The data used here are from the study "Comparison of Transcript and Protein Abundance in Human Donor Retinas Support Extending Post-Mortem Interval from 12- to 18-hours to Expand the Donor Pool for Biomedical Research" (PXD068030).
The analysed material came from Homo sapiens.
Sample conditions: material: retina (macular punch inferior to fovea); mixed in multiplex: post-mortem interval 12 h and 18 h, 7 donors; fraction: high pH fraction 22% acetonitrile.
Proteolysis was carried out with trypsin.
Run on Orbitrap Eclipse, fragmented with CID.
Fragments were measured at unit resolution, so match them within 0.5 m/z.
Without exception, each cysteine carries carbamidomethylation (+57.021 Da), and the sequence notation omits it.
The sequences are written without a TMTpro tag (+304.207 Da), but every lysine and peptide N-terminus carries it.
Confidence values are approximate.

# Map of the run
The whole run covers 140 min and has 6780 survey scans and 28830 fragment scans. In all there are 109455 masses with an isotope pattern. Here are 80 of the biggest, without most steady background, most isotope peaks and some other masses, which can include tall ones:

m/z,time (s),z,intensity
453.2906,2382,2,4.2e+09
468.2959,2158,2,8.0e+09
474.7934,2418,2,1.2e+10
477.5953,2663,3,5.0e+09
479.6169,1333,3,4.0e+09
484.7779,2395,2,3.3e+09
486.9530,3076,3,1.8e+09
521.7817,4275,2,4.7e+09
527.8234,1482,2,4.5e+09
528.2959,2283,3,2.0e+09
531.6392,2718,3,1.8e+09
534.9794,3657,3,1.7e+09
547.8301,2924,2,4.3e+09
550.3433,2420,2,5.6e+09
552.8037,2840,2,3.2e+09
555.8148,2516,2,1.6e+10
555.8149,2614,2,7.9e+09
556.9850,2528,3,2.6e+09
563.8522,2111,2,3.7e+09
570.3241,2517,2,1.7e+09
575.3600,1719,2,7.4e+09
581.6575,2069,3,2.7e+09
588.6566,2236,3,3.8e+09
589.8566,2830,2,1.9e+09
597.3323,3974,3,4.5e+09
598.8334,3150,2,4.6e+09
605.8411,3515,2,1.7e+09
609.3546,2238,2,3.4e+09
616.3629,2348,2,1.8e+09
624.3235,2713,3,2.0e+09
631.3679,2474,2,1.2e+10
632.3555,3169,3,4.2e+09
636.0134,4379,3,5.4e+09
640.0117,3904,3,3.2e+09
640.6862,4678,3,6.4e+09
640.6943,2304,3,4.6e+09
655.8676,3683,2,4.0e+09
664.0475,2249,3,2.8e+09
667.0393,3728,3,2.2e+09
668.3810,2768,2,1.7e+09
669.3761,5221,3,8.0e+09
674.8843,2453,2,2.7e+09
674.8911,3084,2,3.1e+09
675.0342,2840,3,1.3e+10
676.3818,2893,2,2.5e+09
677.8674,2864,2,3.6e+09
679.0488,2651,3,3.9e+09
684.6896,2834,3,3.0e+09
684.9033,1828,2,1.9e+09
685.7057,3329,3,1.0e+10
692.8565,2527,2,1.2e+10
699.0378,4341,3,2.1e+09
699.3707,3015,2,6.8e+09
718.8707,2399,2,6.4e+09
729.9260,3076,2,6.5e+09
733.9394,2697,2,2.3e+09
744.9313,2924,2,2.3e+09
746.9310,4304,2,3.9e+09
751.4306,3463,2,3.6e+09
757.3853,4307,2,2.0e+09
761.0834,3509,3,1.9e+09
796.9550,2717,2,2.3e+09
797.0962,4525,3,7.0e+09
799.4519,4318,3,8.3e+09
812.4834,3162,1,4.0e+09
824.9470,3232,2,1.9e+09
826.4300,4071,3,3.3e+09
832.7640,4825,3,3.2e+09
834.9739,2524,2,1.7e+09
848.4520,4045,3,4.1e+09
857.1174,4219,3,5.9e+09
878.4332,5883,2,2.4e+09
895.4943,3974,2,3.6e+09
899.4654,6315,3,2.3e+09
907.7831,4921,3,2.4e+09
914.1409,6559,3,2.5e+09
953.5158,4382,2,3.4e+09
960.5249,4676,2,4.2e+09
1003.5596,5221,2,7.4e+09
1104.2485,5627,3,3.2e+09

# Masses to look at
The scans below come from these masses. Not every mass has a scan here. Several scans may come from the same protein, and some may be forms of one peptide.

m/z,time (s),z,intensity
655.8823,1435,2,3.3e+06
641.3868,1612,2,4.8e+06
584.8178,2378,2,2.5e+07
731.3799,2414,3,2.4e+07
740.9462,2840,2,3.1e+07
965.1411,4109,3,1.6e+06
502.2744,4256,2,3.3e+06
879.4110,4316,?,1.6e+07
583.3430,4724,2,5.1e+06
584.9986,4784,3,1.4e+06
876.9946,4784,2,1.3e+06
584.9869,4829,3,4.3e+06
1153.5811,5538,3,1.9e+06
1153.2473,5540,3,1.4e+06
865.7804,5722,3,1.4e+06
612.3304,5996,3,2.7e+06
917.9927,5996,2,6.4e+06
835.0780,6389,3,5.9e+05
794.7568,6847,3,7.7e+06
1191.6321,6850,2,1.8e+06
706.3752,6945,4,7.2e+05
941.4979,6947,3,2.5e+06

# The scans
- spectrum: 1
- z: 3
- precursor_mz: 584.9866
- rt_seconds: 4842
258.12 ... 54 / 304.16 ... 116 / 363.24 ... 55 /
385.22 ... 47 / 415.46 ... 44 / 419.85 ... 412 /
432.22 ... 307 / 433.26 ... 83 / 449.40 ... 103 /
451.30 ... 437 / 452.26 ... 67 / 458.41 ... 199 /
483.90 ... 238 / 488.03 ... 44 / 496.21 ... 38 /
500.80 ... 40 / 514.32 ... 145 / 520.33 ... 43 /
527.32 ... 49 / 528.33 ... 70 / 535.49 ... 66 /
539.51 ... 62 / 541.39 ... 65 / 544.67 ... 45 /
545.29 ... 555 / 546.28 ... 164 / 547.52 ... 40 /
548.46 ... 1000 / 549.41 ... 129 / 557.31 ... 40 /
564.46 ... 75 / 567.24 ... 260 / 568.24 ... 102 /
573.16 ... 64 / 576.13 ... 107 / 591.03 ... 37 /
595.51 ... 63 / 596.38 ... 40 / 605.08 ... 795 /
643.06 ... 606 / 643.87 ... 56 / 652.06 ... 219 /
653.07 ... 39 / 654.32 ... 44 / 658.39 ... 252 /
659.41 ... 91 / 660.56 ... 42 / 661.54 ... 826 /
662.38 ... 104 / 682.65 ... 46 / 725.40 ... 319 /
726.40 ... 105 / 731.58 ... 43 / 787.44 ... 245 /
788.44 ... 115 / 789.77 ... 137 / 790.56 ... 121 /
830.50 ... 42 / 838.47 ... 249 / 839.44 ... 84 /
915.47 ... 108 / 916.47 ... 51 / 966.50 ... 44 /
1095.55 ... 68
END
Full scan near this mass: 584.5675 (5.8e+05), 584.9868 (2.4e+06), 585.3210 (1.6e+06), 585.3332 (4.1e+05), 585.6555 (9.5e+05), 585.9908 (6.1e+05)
Labelled peaks: 304.16: y2 +ER; 432.22: y3 +Q; 545.29: y4 +I; 658.39: y5 +I; 787.44: y6 +E; 915.47: y7 +Q; 458.41: y7^2; 643.06: y11^2; 654.32: b3 +YAD; 838.47: b5 +AL; 419.85: b5^2; 966.50: b6 +Q; 483.90: b6^2; 1095.55: b7 +E; 548.46: b7^2; 605.08: b8^2 +I; 661.54: b9^2 +I; 789.77: b11^2 +QE; 527.32: y4-H2O; 528.33: y4-NH3; 385.22: y6-H2O^2; 449.40: y7-H2O^2; 725.40: b4 or b10^2; 433.26: y3 isotope; 546.28: y4 isotope; 659.41: y5 isotope; 788.44: y6 isotope; 839.44: b5 isotope; 916.47: y7 isotope
Top hit: YADALQEIIQER
Confidence: confident
Source protein: Sulfide:quinone oxidoreductase, mitochondrial (SQOR, Q9Y6N5)

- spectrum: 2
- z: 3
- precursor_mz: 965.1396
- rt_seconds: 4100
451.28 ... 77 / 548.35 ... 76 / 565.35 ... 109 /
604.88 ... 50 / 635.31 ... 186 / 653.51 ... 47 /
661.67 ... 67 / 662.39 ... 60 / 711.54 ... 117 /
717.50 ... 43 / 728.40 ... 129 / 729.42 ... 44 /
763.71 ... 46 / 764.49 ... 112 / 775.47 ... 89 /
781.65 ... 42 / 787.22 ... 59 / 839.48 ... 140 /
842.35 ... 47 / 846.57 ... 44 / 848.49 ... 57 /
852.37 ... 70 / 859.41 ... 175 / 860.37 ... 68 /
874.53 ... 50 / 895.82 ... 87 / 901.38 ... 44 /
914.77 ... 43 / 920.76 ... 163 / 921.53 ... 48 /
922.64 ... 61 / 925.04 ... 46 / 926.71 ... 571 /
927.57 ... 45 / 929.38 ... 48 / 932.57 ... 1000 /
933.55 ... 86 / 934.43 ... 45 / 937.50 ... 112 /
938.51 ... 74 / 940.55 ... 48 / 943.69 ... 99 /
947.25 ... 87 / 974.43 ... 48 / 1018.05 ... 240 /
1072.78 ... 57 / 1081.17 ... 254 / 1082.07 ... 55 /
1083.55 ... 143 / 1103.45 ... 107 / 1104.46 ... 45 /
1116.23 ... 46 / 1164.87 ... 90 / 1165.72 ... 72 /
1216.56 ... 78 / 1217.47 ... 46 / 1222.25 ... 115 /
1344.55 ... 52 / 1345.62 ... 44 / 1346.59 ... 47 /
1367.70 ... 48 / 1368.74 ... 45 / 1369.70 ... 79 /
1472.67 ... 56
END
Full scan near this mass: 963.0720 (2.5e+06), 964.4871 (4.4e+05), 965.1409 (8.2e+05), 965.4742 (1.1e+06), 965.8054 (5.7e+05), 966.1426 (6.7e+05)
Labelled peaks: 565.35: y2 +NK; 728.40: y3 +Y; 859.41: y4 +M; 974.43: y5 +D; 1103.45: y6 +E; 1216.56: y7 +L; 1344.55: y8 +Q; 1472.67: y9 +Q; 1081.17: y15^2; 604.88: b8^2; 711.54: b10^2 +NV; 775.47: b11^2 +Q; 839.48: b12^2 +Q; 895.82: b13^2 +L; 1018.05: b15^2 +ED; 1083.55: b16^2 +M; 1222.25: b18^2 +YN; 635.31: b4-H3PO4; 662.39: b10-H3PO4^2; 1116.23: b17-H3PO4^2; 1164.87: b17^2 or y16^2; 932.57: precursor-H3PO4^3; 729.42: y3 isotope; 1104.46: y6 isotope; 1217.47: y7 isotope; 1345.62: y8 isotope
Top hit: SSSS[+79.9663]PQHLNVQQLEDMYNK
Confidence: tentative
Runners-up: SSS[+79.9663]SPQHLNVQQLEDMYNK [doubtful]; SS[+79.9663]SSPQHLNVQQLEDMYNK [doubtful]; S[+79.9663]SSSPQHLNVQQLEDMYNK [doubtful]
Source protein: Potassium voltage-gated channel subfamily B member 1 (KCNB1, Q14721)

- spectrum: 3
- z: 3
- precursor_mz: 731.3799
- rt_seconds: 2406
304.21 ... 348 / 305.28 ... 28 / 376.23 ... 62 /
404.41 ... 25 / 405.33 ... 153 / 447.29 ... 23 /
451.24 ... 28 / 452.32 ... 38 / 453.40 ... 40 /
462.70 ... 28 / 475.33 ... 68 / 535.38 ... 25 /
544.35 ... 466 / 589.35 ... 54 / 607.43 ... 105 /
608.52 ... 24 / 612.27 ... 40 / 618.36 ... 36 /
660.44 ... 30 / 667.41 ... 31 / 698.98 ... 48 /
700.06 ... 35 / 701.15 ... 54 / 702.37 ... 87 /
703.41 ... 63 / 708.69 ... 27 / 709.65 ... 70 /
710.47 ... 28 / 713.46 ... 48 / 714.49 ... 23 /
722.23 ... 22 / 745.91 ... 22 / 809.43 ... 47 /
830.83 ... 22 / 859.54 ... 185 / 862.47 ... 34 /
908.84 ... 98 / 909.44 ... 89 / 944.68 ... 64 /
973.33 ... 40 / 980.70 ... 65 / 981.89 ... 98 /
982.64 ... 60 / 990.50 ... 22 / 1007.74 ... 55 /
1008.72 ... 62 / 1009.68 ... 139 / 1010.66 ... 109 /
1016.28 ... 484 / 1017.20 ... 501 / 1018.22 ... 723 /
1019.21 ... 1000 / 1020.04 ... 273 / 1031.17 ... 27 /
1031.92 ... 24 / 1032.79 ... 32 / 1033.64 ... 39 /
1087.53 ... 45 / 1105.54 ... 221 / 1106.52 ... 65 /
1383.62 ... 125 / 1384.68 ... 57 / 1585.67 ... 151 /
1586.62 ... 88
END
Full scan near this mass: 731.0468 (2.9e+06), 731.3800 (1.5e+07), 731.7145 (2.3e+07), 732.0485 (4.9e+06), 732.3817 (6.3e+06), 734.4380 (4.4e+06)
Labelled peaks: 607.43: y2 +KR; 304.21: y2^2; 809.43: y4 +SD; 405.33: y4^2; 462.70: y5^2 +D; 745.91: y9^2; 830.83: y11^2 +GI; 859.54: y12^2 +G; 908.84: y13^2 +V; 376.23: b1 +A; 475.33: b2 +V; 702.37: b5 +GGI; 862.47: b6 +C; 990.50: b7 +Q; 1105.54: b8 +D; 1383.62: b10 +YD; 1585.67: b12 +SD; 1009.68: b13^2 +K; 447.29: a2; 544.35: b8-H2O^2 or y6^2; 608.52: y2 isotope; 1106.52: b8 isotope; 1384.68: b10 isotope; 1586.62: b12 isotope
Top hit: AVGGICQDYDSDKR
Confidence: confident
Source protein: Copine-6 (CPNE6, O95741)

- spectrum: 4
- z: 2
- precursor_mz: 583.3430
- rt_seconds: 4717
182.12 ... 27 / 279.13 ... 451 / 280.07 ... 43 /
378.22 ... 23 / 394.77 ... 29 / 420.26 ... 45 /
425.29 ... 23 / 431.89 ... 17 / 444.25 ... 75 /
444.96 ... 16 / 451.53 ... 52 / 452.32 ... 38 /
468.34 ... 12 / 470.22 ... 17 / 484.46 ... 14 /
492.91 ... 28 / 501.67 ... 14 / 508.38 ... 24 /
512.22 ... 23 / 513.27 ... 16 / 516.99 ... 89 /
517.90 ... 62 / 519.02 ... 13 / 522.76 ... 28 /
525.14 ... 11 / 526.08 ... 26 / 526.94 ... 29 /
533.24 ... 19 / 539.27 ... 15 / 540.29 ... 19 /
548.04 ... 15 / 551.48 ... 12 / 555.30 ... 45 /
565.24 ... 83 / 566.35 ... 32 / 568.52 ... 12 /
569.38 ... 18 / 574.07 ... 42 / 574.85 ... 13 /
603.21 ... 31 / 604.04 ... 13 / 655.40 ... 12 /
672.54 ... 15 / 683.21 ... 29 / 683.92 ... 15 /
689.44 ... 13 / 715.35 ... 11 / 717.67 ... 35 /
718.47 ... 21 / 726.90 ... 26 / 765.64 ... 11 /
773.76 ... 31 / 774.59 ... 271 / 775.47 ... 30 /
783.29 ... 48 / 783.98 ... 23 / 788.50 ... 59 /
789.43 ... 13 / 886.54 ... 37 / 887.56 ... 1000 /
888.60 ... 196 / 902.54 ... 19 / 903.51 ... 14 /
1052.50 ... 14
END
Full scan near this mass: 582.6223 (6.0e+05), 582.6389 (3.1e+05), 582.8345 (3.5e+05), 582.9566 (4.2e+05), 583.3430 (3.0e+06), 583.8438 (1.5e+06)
Labelled peaks: -
Top hit: unidentified

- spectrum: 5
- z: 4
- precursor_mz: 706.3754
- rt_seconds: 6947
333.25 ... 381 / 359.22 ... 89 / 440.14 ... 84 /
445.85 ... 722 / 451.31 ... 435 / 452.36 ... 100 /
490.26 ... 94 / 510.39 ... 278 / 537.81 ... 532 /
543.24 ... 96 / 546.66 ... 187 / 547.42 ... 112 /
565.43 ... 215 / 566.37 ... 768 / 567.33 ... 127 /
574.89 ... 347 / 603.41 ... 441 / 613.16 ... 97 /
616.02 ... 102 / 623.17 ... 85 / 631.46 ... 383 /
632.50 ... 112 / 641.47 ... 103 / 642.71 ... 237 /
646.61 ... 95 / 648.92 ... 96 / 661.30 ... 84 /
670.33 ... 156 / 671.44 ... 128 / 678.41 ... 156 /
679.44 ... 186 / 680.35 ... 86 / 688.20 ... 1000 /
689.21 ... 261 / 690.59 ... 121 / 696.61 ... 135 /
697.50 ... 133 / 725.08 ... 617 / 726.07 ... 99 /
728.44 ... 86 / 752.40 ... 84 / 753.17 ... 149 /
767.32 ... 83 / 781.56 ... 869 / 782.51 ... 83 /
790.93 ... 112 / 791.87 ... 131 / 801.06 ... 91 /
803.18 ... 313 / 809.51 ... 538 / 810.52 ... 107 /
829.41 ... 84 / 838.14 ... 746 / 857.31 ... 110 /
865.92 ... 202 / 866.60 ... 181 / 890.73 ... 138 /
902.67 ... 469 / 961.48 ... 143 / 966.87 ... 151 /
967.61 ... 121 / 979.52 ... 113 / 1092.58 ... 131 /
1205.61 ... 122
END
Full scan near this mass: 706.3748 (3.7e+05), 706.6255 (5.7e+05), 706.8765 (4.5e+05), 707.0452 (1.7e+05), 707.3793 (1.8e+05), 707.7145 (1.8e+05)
Labelled peaks: 451.31: y1 +K; 566.37: y2 +D; 679.44: y3 +L; 890.73: y5 +PN; 445.85: y5^2; 510.39: y6^2 +E; 574.89: y7^2 +E; 631.46: y8^2 +L; 688.20: y9^2 +I; 752.40: y10^2 +E; 809.51: y11^2 +N; 865.92: y12^2 +I; 979.52: b6; 1092.58: b7 +L; 1205.61: b8 +I; 725.08: b10^2 +NE; 781.56: b11^2 +I; 838.14: b12^2 +L; 902.67: b13^2 +E; 961.48: b6-H2O; 452.36: y1 isotope; 567.33: y2 isotope; 680.35: y3 isotope
Top hit: EDDLDSLINEILEEPNLDK
Confidence: confident
Source protein: Cilia- and flagella-associated protein 418 (CFAP418, Q96NL8)

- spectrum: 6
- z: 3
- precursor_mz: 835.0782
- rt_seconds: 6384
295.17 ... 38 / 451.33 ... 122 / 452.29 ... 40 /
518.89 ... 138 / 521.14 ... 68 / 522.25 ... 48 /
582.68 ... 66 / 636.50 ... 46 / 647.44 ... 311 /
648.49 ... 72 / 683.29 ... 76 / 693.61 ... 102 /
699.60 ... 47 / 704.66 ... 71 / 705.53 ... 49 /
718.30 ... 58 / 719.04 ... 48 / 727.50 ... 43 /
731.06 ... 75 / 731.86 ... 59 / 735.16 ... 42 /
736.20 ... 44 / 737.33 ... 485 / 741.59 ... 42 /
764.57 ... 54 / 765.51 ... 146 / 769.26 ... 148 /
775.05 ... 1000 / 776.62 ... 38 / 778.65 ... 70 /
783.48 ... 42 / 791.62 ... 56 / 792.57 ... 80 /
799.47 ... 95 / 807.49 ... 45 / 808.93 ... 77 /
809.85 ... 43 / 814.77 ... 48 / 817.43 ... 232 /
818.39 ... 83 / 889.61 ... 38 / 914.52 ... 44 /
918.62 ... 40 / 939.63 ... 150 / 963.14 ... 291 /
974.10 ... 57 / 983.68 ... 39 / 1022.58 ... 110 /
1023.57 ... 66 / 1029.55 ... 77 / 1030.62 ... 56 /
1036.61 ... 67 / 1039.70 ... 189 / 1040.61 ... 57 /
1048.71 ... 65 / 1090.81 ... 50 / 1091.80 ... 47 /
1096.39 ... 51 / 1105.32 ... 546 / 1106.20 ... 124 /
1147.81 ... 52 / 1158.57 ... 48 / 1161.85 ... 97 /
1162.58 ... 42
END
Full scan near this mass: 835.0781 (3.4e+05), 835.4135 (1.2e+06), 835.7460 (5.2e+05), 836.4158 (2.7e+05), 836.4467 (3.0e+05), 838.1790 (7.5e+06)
Labelled peaks: 295.17: y2 +IY; 889.61: b5; 1036.61: b6 +F; 518.89: b6^2; 647.44: b8^2 +QE; 939.63: b13^2; 1105.32: b16^2 +SMI; 1161.85: b17^2 +I; 1039.70: b15-H2O^2
Top hit: NLQDNFQEDPIQMSMIIY
Confidence: tentative
Source protein: Signal transducer and activator of transcription 1-alpha/beta (STAT1, P42224), if the peptide is right

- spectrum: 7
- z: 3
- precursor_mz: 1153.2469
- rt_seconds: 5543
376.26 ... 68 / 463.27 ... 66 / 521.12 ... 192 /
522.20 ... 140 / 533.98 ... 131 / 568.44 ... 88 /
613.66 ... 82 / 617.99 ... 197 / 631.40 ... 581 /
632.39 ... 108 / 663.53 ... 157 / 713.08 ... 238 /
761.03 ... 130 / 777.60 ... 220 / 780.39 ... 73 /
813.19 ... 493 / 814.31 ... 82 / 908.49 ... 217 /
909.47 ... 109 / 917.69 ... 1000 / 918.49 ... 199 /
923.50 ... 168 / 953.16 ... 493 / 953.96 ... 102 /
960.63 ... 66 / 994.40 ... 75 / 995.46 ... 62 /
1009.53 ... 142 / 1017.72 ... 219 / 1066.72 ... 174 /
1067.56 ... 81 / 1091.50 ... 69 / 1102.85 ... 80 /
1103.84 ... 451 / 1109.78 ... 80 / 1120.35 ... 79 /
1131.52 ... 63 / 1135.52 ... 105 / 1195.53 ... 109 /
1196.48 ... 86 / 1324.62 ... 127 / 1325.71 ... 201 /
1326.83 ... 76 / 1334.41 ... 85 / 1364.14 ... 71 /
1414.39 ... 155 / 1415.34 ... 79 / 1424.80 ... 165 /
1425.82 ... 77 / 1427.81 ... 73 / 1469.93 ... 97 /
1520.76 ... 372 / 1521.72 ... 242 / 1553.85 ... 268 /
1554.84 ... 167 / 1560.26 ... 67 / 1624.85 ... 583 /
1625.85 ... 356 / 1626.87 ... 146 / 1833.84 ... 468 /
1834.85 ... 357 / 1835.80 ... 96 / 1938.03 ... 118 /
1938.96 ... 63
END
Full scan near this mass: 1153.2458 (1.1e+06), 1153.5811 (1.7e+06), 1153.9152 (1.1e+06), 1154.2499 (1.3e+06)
Labelled peaks: 780.39: y6; 908.49: y8 +GA; 1009.53: y9 +T; 1195.53: y10 +W; 1324.62: y11 +E; 1520.76: y13 +PV; 761.03: y13^2; 1833.84: y16 +PSE; 917.69: y16^2; 953.16: y17^2 +A; 1017.72: y18^2 +E; 1414.39: y25^2; 376.26: b1 +A; 463.27: b2 +S; 631.40: b4 +PA; 1066.72: b8; 533.98: b8^2; 1325.71: b10 +CV; 663.53: b10^2; 1424.80: b11 +V; 713.08: b11^2; 1553.85: b12 +E; 777.60: b12^2; 1624.85: b13 +A; 813.19: b13^2; 1938.03: b16 +PSE; 960.63: b16-H2O^2; 632.39: b4 isotope; 909.47: y8 isotope; 1326.83: b10 isotope; 1425.82: b11 isotope; 1521.72: y13 isotope; 1554.84: b12 isotope; 1625.85: b13 isotope; 1834.85: y16 isotope; 1938.96: b16 isotope
Top hit: ASPAPPQLCVVEAPSEPVEWTGAEESLFR
Confidence: confident
Source protein: Histone-lysine N-methyltransferase EZH1 (EZH1, Q92800)

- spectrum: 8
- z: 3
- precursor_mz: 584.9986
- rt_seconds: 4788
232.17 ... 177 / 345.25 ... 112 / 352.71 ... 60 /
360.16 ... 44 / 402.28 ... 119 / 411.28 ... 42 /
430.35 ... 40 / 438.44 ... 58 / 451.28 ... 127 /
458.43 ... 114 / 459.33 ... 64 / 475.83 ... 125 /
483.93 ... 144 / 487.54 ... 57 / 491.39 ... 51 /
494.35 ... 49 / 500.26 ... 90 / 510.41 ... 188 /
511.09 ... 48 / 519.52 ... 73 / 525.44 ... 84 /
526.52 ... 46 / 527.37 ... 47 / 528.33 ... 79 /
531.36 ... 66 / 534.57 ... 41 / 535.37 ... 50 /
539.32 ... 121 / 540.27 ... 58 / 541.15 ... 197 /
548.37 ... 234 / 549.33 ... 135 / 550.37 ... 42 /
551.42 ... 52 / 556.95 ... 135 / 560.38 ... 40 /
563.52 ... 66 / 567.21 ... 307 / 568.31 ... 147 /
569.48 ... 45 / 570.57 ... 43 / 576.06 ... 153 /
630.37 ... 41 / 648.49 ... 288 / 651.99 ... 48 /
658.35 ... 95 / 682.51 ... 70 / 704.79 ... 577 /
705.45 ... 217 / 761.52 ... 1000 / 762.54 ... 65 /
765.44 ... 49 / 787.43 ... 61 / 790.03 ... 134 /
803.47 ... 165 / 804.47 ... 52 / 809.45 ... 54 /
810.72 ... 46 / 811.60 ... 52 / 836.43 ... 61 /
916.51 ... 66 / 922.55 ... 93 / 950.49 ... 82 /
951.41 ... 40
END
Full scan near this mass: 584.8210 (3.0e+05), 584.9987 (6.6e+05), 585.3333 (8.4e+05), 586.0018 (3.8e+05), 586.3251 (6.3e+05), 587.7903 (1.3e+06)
Labelled peaks: 232.17: y2 +GR; 345.25: y3 +L; 458.43: y4 +L; 658.35: y6 +AE; 787.43: y7 +E; 950.49: y8 +Y; 475.83: y8^2; 525.44: y9^2 +V; 803.47: b5; 483.93: b6^2 +Y; 548.37: b7^2 +E; 648.49: b9^2 +AE; 704.79: b10^2 +L; 761.52: b11^2 +L; 790.03: b12^2 +G; 539.32: b7-H2O^2; 804.47: b5 isotope; 951.41: y8 isotope
Top hit: ANTLVYEAELLGR
Confidence: confident
Source protein: DENN domain-containing protein 4B (DENND4B, O75064)

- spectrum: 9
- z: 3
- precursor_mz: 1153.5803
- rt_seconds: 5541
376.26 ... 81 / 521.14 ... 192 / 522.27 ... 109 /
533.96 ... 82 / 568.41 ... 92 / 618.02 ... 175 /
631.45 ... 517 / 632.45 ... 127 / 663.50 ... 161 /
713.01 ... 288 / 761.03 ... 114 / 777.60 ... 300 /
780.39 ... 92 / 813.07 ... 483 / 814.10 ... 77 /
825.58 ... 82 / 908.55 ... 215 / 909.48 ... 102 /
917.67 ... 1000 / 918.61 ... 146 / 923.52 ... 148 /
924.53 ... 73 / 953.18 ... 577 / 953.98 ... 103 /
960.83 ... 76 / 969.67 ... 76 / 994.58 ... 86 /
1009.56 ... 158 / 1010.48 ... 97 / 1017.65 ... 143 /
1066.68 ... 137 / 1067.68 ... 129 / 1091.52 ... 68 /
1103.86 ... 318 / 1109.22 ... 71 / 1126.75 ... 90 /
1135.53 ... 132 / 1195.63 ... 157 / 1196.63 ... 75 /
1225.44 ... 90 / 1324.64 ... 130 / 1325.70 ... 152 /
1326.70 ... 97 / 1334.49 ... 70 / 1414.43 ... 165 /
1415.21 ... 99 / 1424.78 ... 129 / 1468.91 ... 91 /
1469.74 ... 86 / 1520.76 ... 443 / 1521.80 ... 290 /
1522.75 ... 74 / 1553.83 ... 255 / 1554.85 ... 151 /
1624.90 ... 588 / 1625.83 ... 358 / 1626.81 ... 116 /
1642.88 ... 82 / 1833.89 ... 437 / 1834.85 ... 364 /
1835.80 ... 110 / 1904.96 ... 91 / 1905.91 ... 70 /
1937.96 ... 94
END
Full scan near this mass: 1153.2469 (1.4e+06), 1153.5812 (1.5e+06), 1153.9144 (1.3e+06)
Labelled peaks: 780.39: y6; 908.55: y8 +GA; 1009.56: y9 +T; 1195.63: y10 +W; 1324.64: y11 +E; 1520.76: y13 +PV; 761.03: y13^2; 1833.89: y16 +PSE; 917.67: y16^2; 1904.96: y17 +A; 953.18: y17^2; 1017.65: y18^2 +E; 1414.43: y25^2; 376.26: b1 +A; 631.45: b4 +SPA; 1066.68: b8; 533.96: b8^2; 1325.70: b10 +CV; 1424.78: b11 +V; 1553.83: b12 +E; 777.60: b12^2; 1624.90: b13 +A; 813.07: b13^2; 1937.96: b16 +PSE; 969.67: b16^2; 1225.44: b20^2; 1468.91: b25^2; 825.58: y14^2 or b6; 632.45: b4 isotope; 909.48: y8 isotope; 1010.48: y9 isotope; 1326.70: b10 isotope; 1521.80: y13 isotope; 1554.85: b12 isotope; 1625.83: b13 isotope; 1834.85: y16 isotope; 1905.91: y17 isotope
Top hit: ASPAPPQLCVVEAPSEPVEWTGAEESLFR as its M+1 isotope
Confidence: confident
Source protein: Histone-lysine N-methyltransferase EZH1 (EZH1, Q92800)

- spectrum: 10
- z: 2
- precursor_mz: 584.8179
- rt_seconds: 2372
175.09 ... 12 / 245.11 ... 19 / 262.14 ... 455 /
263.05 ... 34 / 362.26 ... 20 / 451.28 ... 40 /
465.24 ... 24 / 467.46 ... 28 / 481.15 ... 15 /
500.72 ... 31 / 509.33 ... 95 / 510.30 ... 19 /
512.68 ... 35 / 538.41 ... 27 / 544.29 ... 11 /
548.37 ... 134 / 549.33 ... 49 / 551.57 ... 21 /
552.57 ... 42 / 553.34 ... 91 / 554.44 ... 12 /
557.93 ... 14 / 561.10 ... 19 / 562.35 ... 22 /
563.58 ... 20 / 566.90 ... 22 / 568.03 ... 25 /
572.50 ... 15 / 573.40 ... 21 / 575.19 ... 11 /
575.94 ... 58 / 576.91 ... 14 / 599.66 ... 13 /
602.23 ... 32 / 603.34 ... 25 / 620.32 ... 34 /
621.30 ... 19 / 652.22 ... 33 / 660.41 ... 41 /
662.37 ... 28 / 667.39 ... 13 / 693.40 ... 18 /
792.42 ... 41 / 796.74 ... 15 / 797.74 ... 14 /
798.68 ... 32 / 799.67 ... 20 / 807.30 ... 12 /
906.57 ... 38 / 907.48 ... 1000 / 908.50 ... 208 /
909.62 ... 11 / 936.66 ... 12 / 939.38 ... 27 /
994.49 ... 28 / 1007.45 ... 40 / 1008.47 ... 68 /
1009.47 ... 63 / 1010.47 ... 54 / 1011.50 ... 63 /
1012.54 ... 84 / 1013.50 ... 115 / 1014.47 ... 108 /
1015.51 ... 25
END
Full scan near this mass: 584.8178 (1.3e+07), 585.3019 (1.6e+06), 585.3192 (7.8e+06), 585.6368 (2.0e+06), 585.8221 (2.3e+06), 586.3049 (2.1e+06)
Labelled peaks: -
Top hit: unassigned

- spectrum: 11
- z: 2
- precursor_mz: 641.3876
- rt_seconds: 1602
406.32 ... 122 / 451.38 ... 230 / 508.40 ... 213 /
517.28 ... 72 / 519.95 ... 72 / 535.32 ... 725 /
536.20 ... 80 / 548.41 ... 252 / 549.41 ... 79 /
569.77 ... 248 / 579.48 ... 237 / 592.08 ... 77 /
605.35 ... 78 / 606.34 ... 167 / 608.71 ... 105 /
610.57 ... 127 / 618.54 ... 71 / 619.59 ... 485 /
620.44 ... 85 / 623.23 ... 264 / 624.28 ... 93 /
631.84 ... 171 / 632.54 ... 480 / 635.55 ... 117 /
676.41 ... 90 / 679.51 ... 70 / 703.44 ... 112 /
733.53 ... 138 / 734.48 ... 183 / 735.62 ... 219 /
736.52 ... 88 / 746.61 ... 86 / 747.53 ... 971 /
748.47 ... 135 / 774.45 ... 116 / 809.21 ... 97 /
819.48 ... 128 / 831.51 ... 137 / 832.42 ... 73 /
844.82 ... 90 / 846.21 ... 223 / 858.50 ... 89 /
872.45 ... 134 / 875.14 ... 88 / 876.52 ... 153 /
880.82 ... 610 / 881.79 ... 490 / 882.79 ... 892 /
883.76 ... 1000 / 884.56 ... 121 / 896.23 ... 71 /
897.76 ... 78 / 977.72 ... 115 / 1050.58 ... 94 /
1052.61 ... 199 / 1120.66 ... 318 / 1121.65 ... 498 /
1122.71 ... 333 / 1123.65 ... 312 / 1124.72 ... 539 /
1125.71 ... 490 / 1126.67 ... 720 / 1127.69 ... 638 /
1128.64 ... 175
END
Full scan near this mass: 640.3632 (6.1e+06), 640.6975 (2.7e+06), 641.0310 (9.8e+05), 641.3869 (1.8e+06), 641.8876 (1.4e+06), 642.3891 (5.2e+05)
Labelled peaks: 451.38: y1 +K; 508.40: y2 +G; 579.48: y3 +A; 747.53: y5 +PA; 876.52: y6 +E; 406.32: b1 +T; 535.32: b2 +E; 703.44: b4 +PA; 774.45: b5 +A; 831.51: b6 +G; 517.28: b2-H2O; 632.54: precursor-H2O^2; 536.20: b2 isotope; 748.47: y5 isotope; 832.42: b6 isotope
Top hit: TEPAAGK
Confidence: confident
Source protein: CLK4-associating serine/arginine rich protein (CLASRP, Q8N2M8)

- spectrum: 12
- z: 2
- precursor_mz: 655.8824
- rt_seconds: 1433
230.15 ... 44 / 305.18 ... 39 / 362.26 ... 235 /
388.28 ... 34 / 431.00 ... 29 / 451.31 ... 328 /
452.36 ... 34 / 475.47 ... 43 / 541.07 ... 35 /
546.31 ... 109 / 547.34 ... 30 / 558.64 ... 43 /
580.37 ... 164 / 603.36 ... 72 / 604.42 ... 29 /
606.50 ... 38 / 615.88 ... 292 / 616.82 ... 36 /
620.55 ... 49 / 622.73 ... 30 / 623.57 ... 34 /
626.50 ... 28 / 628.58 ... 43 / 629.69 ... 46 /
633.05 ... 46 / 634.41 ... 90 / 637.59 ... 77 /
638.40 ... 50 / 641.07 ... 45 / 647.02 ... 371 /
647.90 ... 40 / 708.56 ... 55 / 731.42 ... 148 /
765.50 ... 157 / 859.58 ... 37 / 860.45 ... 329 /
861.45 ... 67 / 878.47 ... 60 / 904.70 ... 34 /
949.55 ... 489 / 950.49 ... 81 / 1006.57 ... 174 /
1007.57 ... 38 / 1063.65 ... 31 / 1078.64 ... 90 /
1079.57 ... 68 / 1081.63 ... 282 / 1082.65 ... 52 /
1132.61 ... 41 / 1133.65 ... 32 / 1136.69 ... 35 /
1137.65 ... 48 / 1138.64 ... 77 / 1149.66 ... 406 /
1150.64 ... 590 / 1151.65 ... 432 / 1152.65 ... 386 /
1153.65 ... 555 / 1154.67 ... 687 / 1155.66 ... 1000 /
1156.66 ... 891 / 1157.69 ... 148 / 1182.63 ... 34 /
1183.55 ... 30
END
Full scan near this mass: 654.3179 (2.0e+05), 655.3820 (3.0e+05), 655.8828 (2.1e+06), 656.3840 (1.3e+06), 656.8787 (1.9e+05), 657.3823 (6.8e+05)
Labelled peaks: 451.31: y1 +K; 580.37: y2 +E; 708.56: y3 +Q; 765.50: y4 +G; 949.55: y6 +PS; 475.47: y6^2; 362.26: b1 +G; 546.31: b3 +PS; 603.36: b4 +G; 731.42: b5 +Q; 860.45: b6 +E; 647.02: precursor-H2O^2; 452.36: y1 isotope; 547.34: b3 isotope; 604.42: b4 isotope; 861.45: b6 isotope; 950.49: y6 isotope
Top hit: GPSGQEK
Confidence: fairly confident
Source protein: Potassium voltage-gated channel subfamily B member 1 (KCNB1, Q14721)

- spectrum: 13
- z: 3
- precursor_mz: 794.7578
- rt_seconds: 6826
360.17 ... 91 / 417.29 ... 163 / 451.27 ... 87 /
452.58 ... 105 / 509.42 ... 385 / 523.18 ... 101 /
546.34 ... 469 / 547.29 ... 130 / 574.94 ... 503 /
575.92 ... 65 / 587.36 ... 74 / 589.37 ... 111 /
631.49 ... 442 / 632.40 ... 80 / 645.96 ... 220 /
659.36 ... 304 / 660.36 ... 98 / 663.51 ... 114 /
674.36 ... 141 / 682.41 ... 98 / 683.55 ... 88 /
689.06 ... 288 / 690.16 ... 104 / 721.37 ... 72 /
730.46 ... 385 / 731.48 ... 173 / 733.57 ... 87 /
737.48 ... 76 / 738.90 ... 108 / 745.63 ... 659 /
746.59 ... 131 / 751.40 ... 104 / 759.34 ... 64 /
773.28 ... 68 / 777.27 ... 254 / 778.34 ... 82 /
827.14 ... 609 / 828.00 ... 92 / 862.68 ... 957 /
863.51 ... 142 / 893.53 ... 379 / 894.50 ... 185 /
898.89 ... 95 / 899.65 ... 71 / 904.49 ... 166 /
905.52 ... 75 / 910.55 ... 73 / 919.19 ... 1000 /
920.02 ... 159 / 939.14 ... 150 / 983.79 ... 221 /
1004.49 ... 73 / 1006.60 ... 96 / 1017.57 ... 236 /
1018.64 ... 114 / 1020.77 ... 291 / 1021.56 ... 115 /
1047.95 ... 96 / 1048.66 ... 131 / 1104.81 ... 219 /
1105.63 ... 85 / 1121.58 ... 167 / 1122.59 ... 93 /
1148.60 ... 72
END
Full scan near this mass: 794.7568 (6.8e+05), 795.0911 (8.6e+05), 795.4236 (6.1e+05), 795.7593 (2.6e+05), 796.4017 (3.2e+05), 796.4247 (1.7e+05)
Labelled peaks: 417.29: y3 +ELR; 546.34: y4 +E; 659.36: y5 +I; 730.46: y6 +A; 893.53: y7 +Y; 1006.60: y8 +I; 1121.58: y9 +D; 904.49: b7; 1017.57: b8 +I; 509.42: b8^2; 1148.60: b9 +M; 574.94: b9^2; 631.49: b10^2 +L; 689.06: b11^2 +D; 745.63: b12^2 +I; 827.14: b13^2 +Y; 862.68: b14^2 +A; 919.19: b15^2 +I; 983.79: b16^2 +E; 1104.81: b18^2 +EL; 660.36: y5 isotope; 731.48: y6 isotope; 894.50: y7 isotope; 905.52: b7 isotope; 1018.64: b8 isotope; 1122.59: y9 isotope
Top hit: GAGGEDLIMLDIYAIEELR
Confidence: confident
Source protein: Alanine--tRNA ligase, cytoplasmic (AARS1, P49588)

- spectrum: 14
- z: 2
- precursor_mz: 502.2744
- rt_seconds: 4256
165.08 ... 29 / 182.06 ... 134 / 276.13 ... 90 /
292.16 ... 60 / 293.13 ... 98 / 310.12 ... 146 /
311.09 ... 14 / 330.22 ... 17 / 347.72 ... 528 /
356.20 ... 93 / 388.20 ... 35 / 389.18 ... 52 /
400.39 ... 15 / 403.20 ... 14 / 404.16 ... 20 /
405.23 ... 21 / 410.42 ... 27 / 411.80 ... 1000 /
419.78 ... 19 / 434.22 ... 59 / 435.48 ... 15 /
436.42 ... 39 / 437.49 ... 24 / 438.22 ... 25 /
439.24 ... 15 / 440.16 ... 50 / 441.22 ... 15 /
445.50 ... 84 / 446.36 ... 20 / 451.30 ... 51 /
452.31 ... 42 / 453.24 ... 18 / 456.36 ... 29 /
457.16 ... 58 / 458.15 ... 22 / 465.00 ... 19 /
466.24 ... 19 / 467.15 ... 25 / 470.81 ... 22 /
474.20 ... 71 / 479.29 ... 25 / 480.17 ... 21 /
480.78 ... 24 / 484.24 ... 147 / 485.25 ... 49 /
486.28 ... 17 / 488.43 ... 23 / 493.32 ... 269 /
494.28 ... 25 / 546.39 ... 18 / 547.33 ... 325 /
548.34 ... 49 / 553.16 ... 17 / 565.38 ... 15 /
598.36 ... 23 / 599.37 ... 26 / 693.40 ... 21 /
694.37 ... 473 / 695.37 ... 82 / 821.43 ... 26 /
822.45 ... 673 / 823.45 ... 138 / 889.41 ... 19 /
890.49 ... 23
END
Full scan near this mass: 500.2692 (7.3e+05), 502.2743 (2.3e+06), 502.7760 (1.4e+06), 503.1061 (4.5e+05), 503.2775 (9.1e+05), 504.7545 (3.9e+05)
Labelled peaks: -
Top hit: unassigned

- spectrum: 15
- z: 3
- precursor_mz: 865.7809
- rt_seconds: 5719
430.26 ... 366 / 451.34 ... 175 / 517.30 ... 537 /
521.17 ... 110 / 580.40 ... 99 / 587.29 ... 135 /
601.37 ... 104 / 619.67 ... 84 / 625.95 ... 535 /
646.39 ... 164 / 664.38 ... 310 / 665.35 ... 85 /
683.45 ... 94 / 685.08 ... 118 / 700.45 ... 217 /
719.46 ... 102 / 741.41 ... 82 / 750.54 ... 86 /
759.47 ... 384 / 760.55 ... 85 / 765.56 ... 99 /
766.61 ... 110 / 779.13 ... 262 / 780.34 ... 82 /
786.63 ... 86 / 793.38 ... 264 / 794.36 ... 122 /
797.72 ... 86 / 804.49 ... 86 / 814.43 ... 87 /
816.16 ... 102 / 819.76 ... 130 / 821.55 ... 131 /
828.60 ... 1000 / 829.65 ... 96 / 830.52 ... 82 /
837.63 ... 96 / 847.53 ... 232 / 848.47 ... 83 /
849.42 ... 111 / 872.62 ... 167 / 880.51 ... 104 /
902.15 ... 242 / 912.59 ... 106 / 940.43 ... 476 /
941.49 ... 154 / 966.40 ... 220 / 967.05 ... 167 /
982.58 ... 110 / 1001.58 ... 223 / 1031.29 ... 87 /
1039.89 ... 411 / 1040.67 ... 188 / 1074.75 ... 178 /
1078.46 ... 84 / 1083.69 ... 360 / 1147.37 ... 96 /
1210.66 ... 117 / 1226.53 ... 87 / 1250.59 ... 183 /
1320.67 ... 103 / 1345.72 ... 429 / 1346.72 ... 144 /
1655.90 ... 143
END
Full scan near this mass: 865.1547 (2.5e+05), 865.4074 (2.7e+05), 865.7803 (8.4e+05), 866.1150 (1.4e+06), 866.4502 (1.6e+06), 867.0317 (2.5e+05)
Labelled peaks: 430.26: y4; 517.30: y5 +S; 664.38: y6 +F; 793.38: y7 +E; 940.43: y8 +F; 1250.59: y12; 625.95: y12^2; 683.45: y13^2 +D; 797.72: y15^2 +ND; 646.39: b3 +DLI; 759.47: b4 +I; 872.62: b5 +L; 1001.58: b6 +E; 1345.72: b9 +NDD; 750.54: b11^2 +PG; 779.13: b12^2 +G; 1655.90: b13 +V; 828.60: b13^2; 902.15: b14^2 +F; 1039.89: b16^2 +EF; 1083.69: b17^2 +S; 1074.75: b17-H2O^2; 966.40: b15^2 or y18-H2O^2; 665.35: y6 isotope; 760.55: b4 isotope; 794.36: y7 isotope; 941.49: y8 isotope; 1346.72: b9 isotope
Top hit: DLIILENDDPGGVFEFSPASR
Confidence: confident
Source protein: Adhesion G-protein coupled receptor V1 (ADGRV1, Q8WXG9)

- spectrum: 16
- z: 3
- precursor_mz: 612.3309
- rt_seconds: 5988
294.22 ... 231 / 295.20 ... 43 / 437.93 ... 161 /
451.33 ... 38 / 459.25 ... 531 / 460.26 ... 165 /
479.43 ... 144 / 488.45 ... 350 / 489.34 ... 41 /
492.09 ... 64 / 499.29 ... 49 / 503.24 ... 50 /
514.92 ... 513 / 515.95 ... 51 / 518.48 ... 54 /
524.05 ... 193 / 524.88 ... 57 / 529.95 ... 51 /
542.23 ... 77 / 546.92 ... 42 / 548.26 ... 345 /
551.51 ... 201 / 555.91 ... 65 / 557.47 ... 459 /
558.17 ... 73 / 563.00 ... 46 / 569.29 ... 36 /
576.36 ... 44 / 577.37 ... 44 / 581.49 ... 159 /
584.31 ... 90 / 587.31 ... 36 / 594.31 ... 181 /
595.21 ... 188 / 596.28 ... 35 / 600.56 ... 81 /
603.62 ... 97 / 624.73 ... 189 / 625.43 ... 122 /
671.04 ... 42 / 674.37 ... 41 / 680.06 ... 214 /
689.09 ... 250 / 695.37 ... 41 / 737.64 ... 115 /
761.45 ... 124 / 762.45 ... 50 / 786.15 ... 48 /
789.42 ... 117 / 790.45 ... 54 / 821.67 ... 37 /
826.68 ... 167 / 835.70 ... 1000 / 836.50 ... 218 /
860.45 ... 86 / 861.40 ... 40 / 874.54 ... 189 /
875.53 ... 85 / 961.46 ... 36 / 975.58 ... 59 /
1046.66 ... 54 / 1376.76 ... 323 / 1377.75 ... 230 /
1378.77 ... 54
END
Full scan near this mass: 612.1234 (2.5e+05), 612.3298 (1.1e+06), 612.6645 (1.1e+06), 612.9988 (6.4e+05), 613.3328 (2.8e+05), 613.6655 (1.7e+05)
Labelled peaks: 459.25: y4; 587.31: y5 +Q; 674.37: y6 +S; 789.42: y7 +D; 860.45: y8 +A; 961.46: y9 +T; 761.45: b4; 874.54: b5 +L; 437.93: b5^2; 975.58: b6 +T; 488.45: b6^2; 1046.66: b7 +A; 524.05: b7^2; 581.49: b8^2 +D; 624.73: b9^2 +S; 1376.76: b10 +Q; 689.09: b10^2; 737.64: b11^2 +P; 786.15: b12^2 +P; 835.70: b13^2 +V; 569.29: y5-H2O; 514.92: b7-H2O^2; 680.06: b10-H2O^2; 826.68: b13-H2O^2; 460.26: y4 isotope; 762.45: b4 isotope; 790.45: y7 isotope; 861.40: y8 isotope; 875.53: b5 isotope; 1377.75: b10 isotope
Top hit: LDLDLTADSQPPVF
Confidence: confident
Source protein: Transcription intermediary factor 1-beta (TRIM28, Q13263)

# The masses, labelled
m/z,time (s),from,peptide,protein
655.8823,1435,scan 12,GPSGQEK,KCNB1
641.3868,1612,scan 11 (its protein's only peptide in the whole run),TEPAAGK,CLASRP (rests on one peptide)
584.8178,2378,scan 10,no label,-
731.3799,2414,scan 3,AVGGICQDYDSDKR,CPNE6
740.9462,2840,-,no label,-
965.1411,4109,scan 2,SSSS[+79.9663]PQHLNVQQLEDMYNK (site uncertain),KCNB1
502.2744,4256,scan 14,no label,-
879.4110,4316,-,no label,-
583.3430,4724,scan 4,no label,-
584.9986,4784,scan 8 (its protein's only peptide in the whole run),ANTLVYEAELLGR,DENND4B (rests on one peptide)
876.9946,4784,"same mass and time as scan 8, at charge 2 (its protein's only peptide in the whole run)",ANTLVYEAELLGR,DENND4B (rests on one peptide)
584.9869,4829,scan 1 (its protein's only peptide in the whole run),YADALQEIIQER,SQOR (rests on one peptide)
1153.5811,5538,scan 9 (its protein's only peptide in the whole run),ASPAPPQLCVVEAPSEPVEWTGAEESLFR as its M+1 isotope,EZH1 (rests on one peptide)
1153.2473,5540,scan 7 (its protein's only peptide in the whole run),ASPAPPQLCVVEAPSEPVEWTGAEESLFR,EZH1 (rests on one peptide)
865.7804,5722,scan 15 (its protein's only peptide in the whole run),DLIILENDDPGGVFEFSPASR,ADGRV1 (rests on one peptide)
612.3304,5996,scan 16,LDLDLTADSQPPVF,TRIM28
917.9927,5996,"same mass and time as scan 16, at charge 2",LDLDLTADSQPPVF,TRIM28
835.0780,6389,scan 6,NLQDNFQEDPIQMSMIIY (uncertain),"STAT1, if the peptide is right"
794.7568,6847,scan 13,GAGGEDLIMLDIYAIEELR,AARS1
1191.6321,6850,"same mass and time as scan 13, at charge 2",GAGGEDLIMLDIYAIEELR,AARS1
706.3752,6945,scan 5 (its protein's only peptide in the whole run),EDDLDSLINEILEEPNLDK,CFAP418 (rests on one peptide)
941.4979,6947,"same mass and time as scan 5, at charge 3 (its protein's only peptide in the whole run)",EDDLDSLINEILEEPNLDK,CFAP418 (rests on one peptide)

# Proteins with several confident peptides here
- Scans 2 and 12: 2 peptides of Potassium voltage-gated channel subfamily B member 1 (KCNB1, Q14721). These scans cover residues 517-535 and 824-830 of its 858 residues.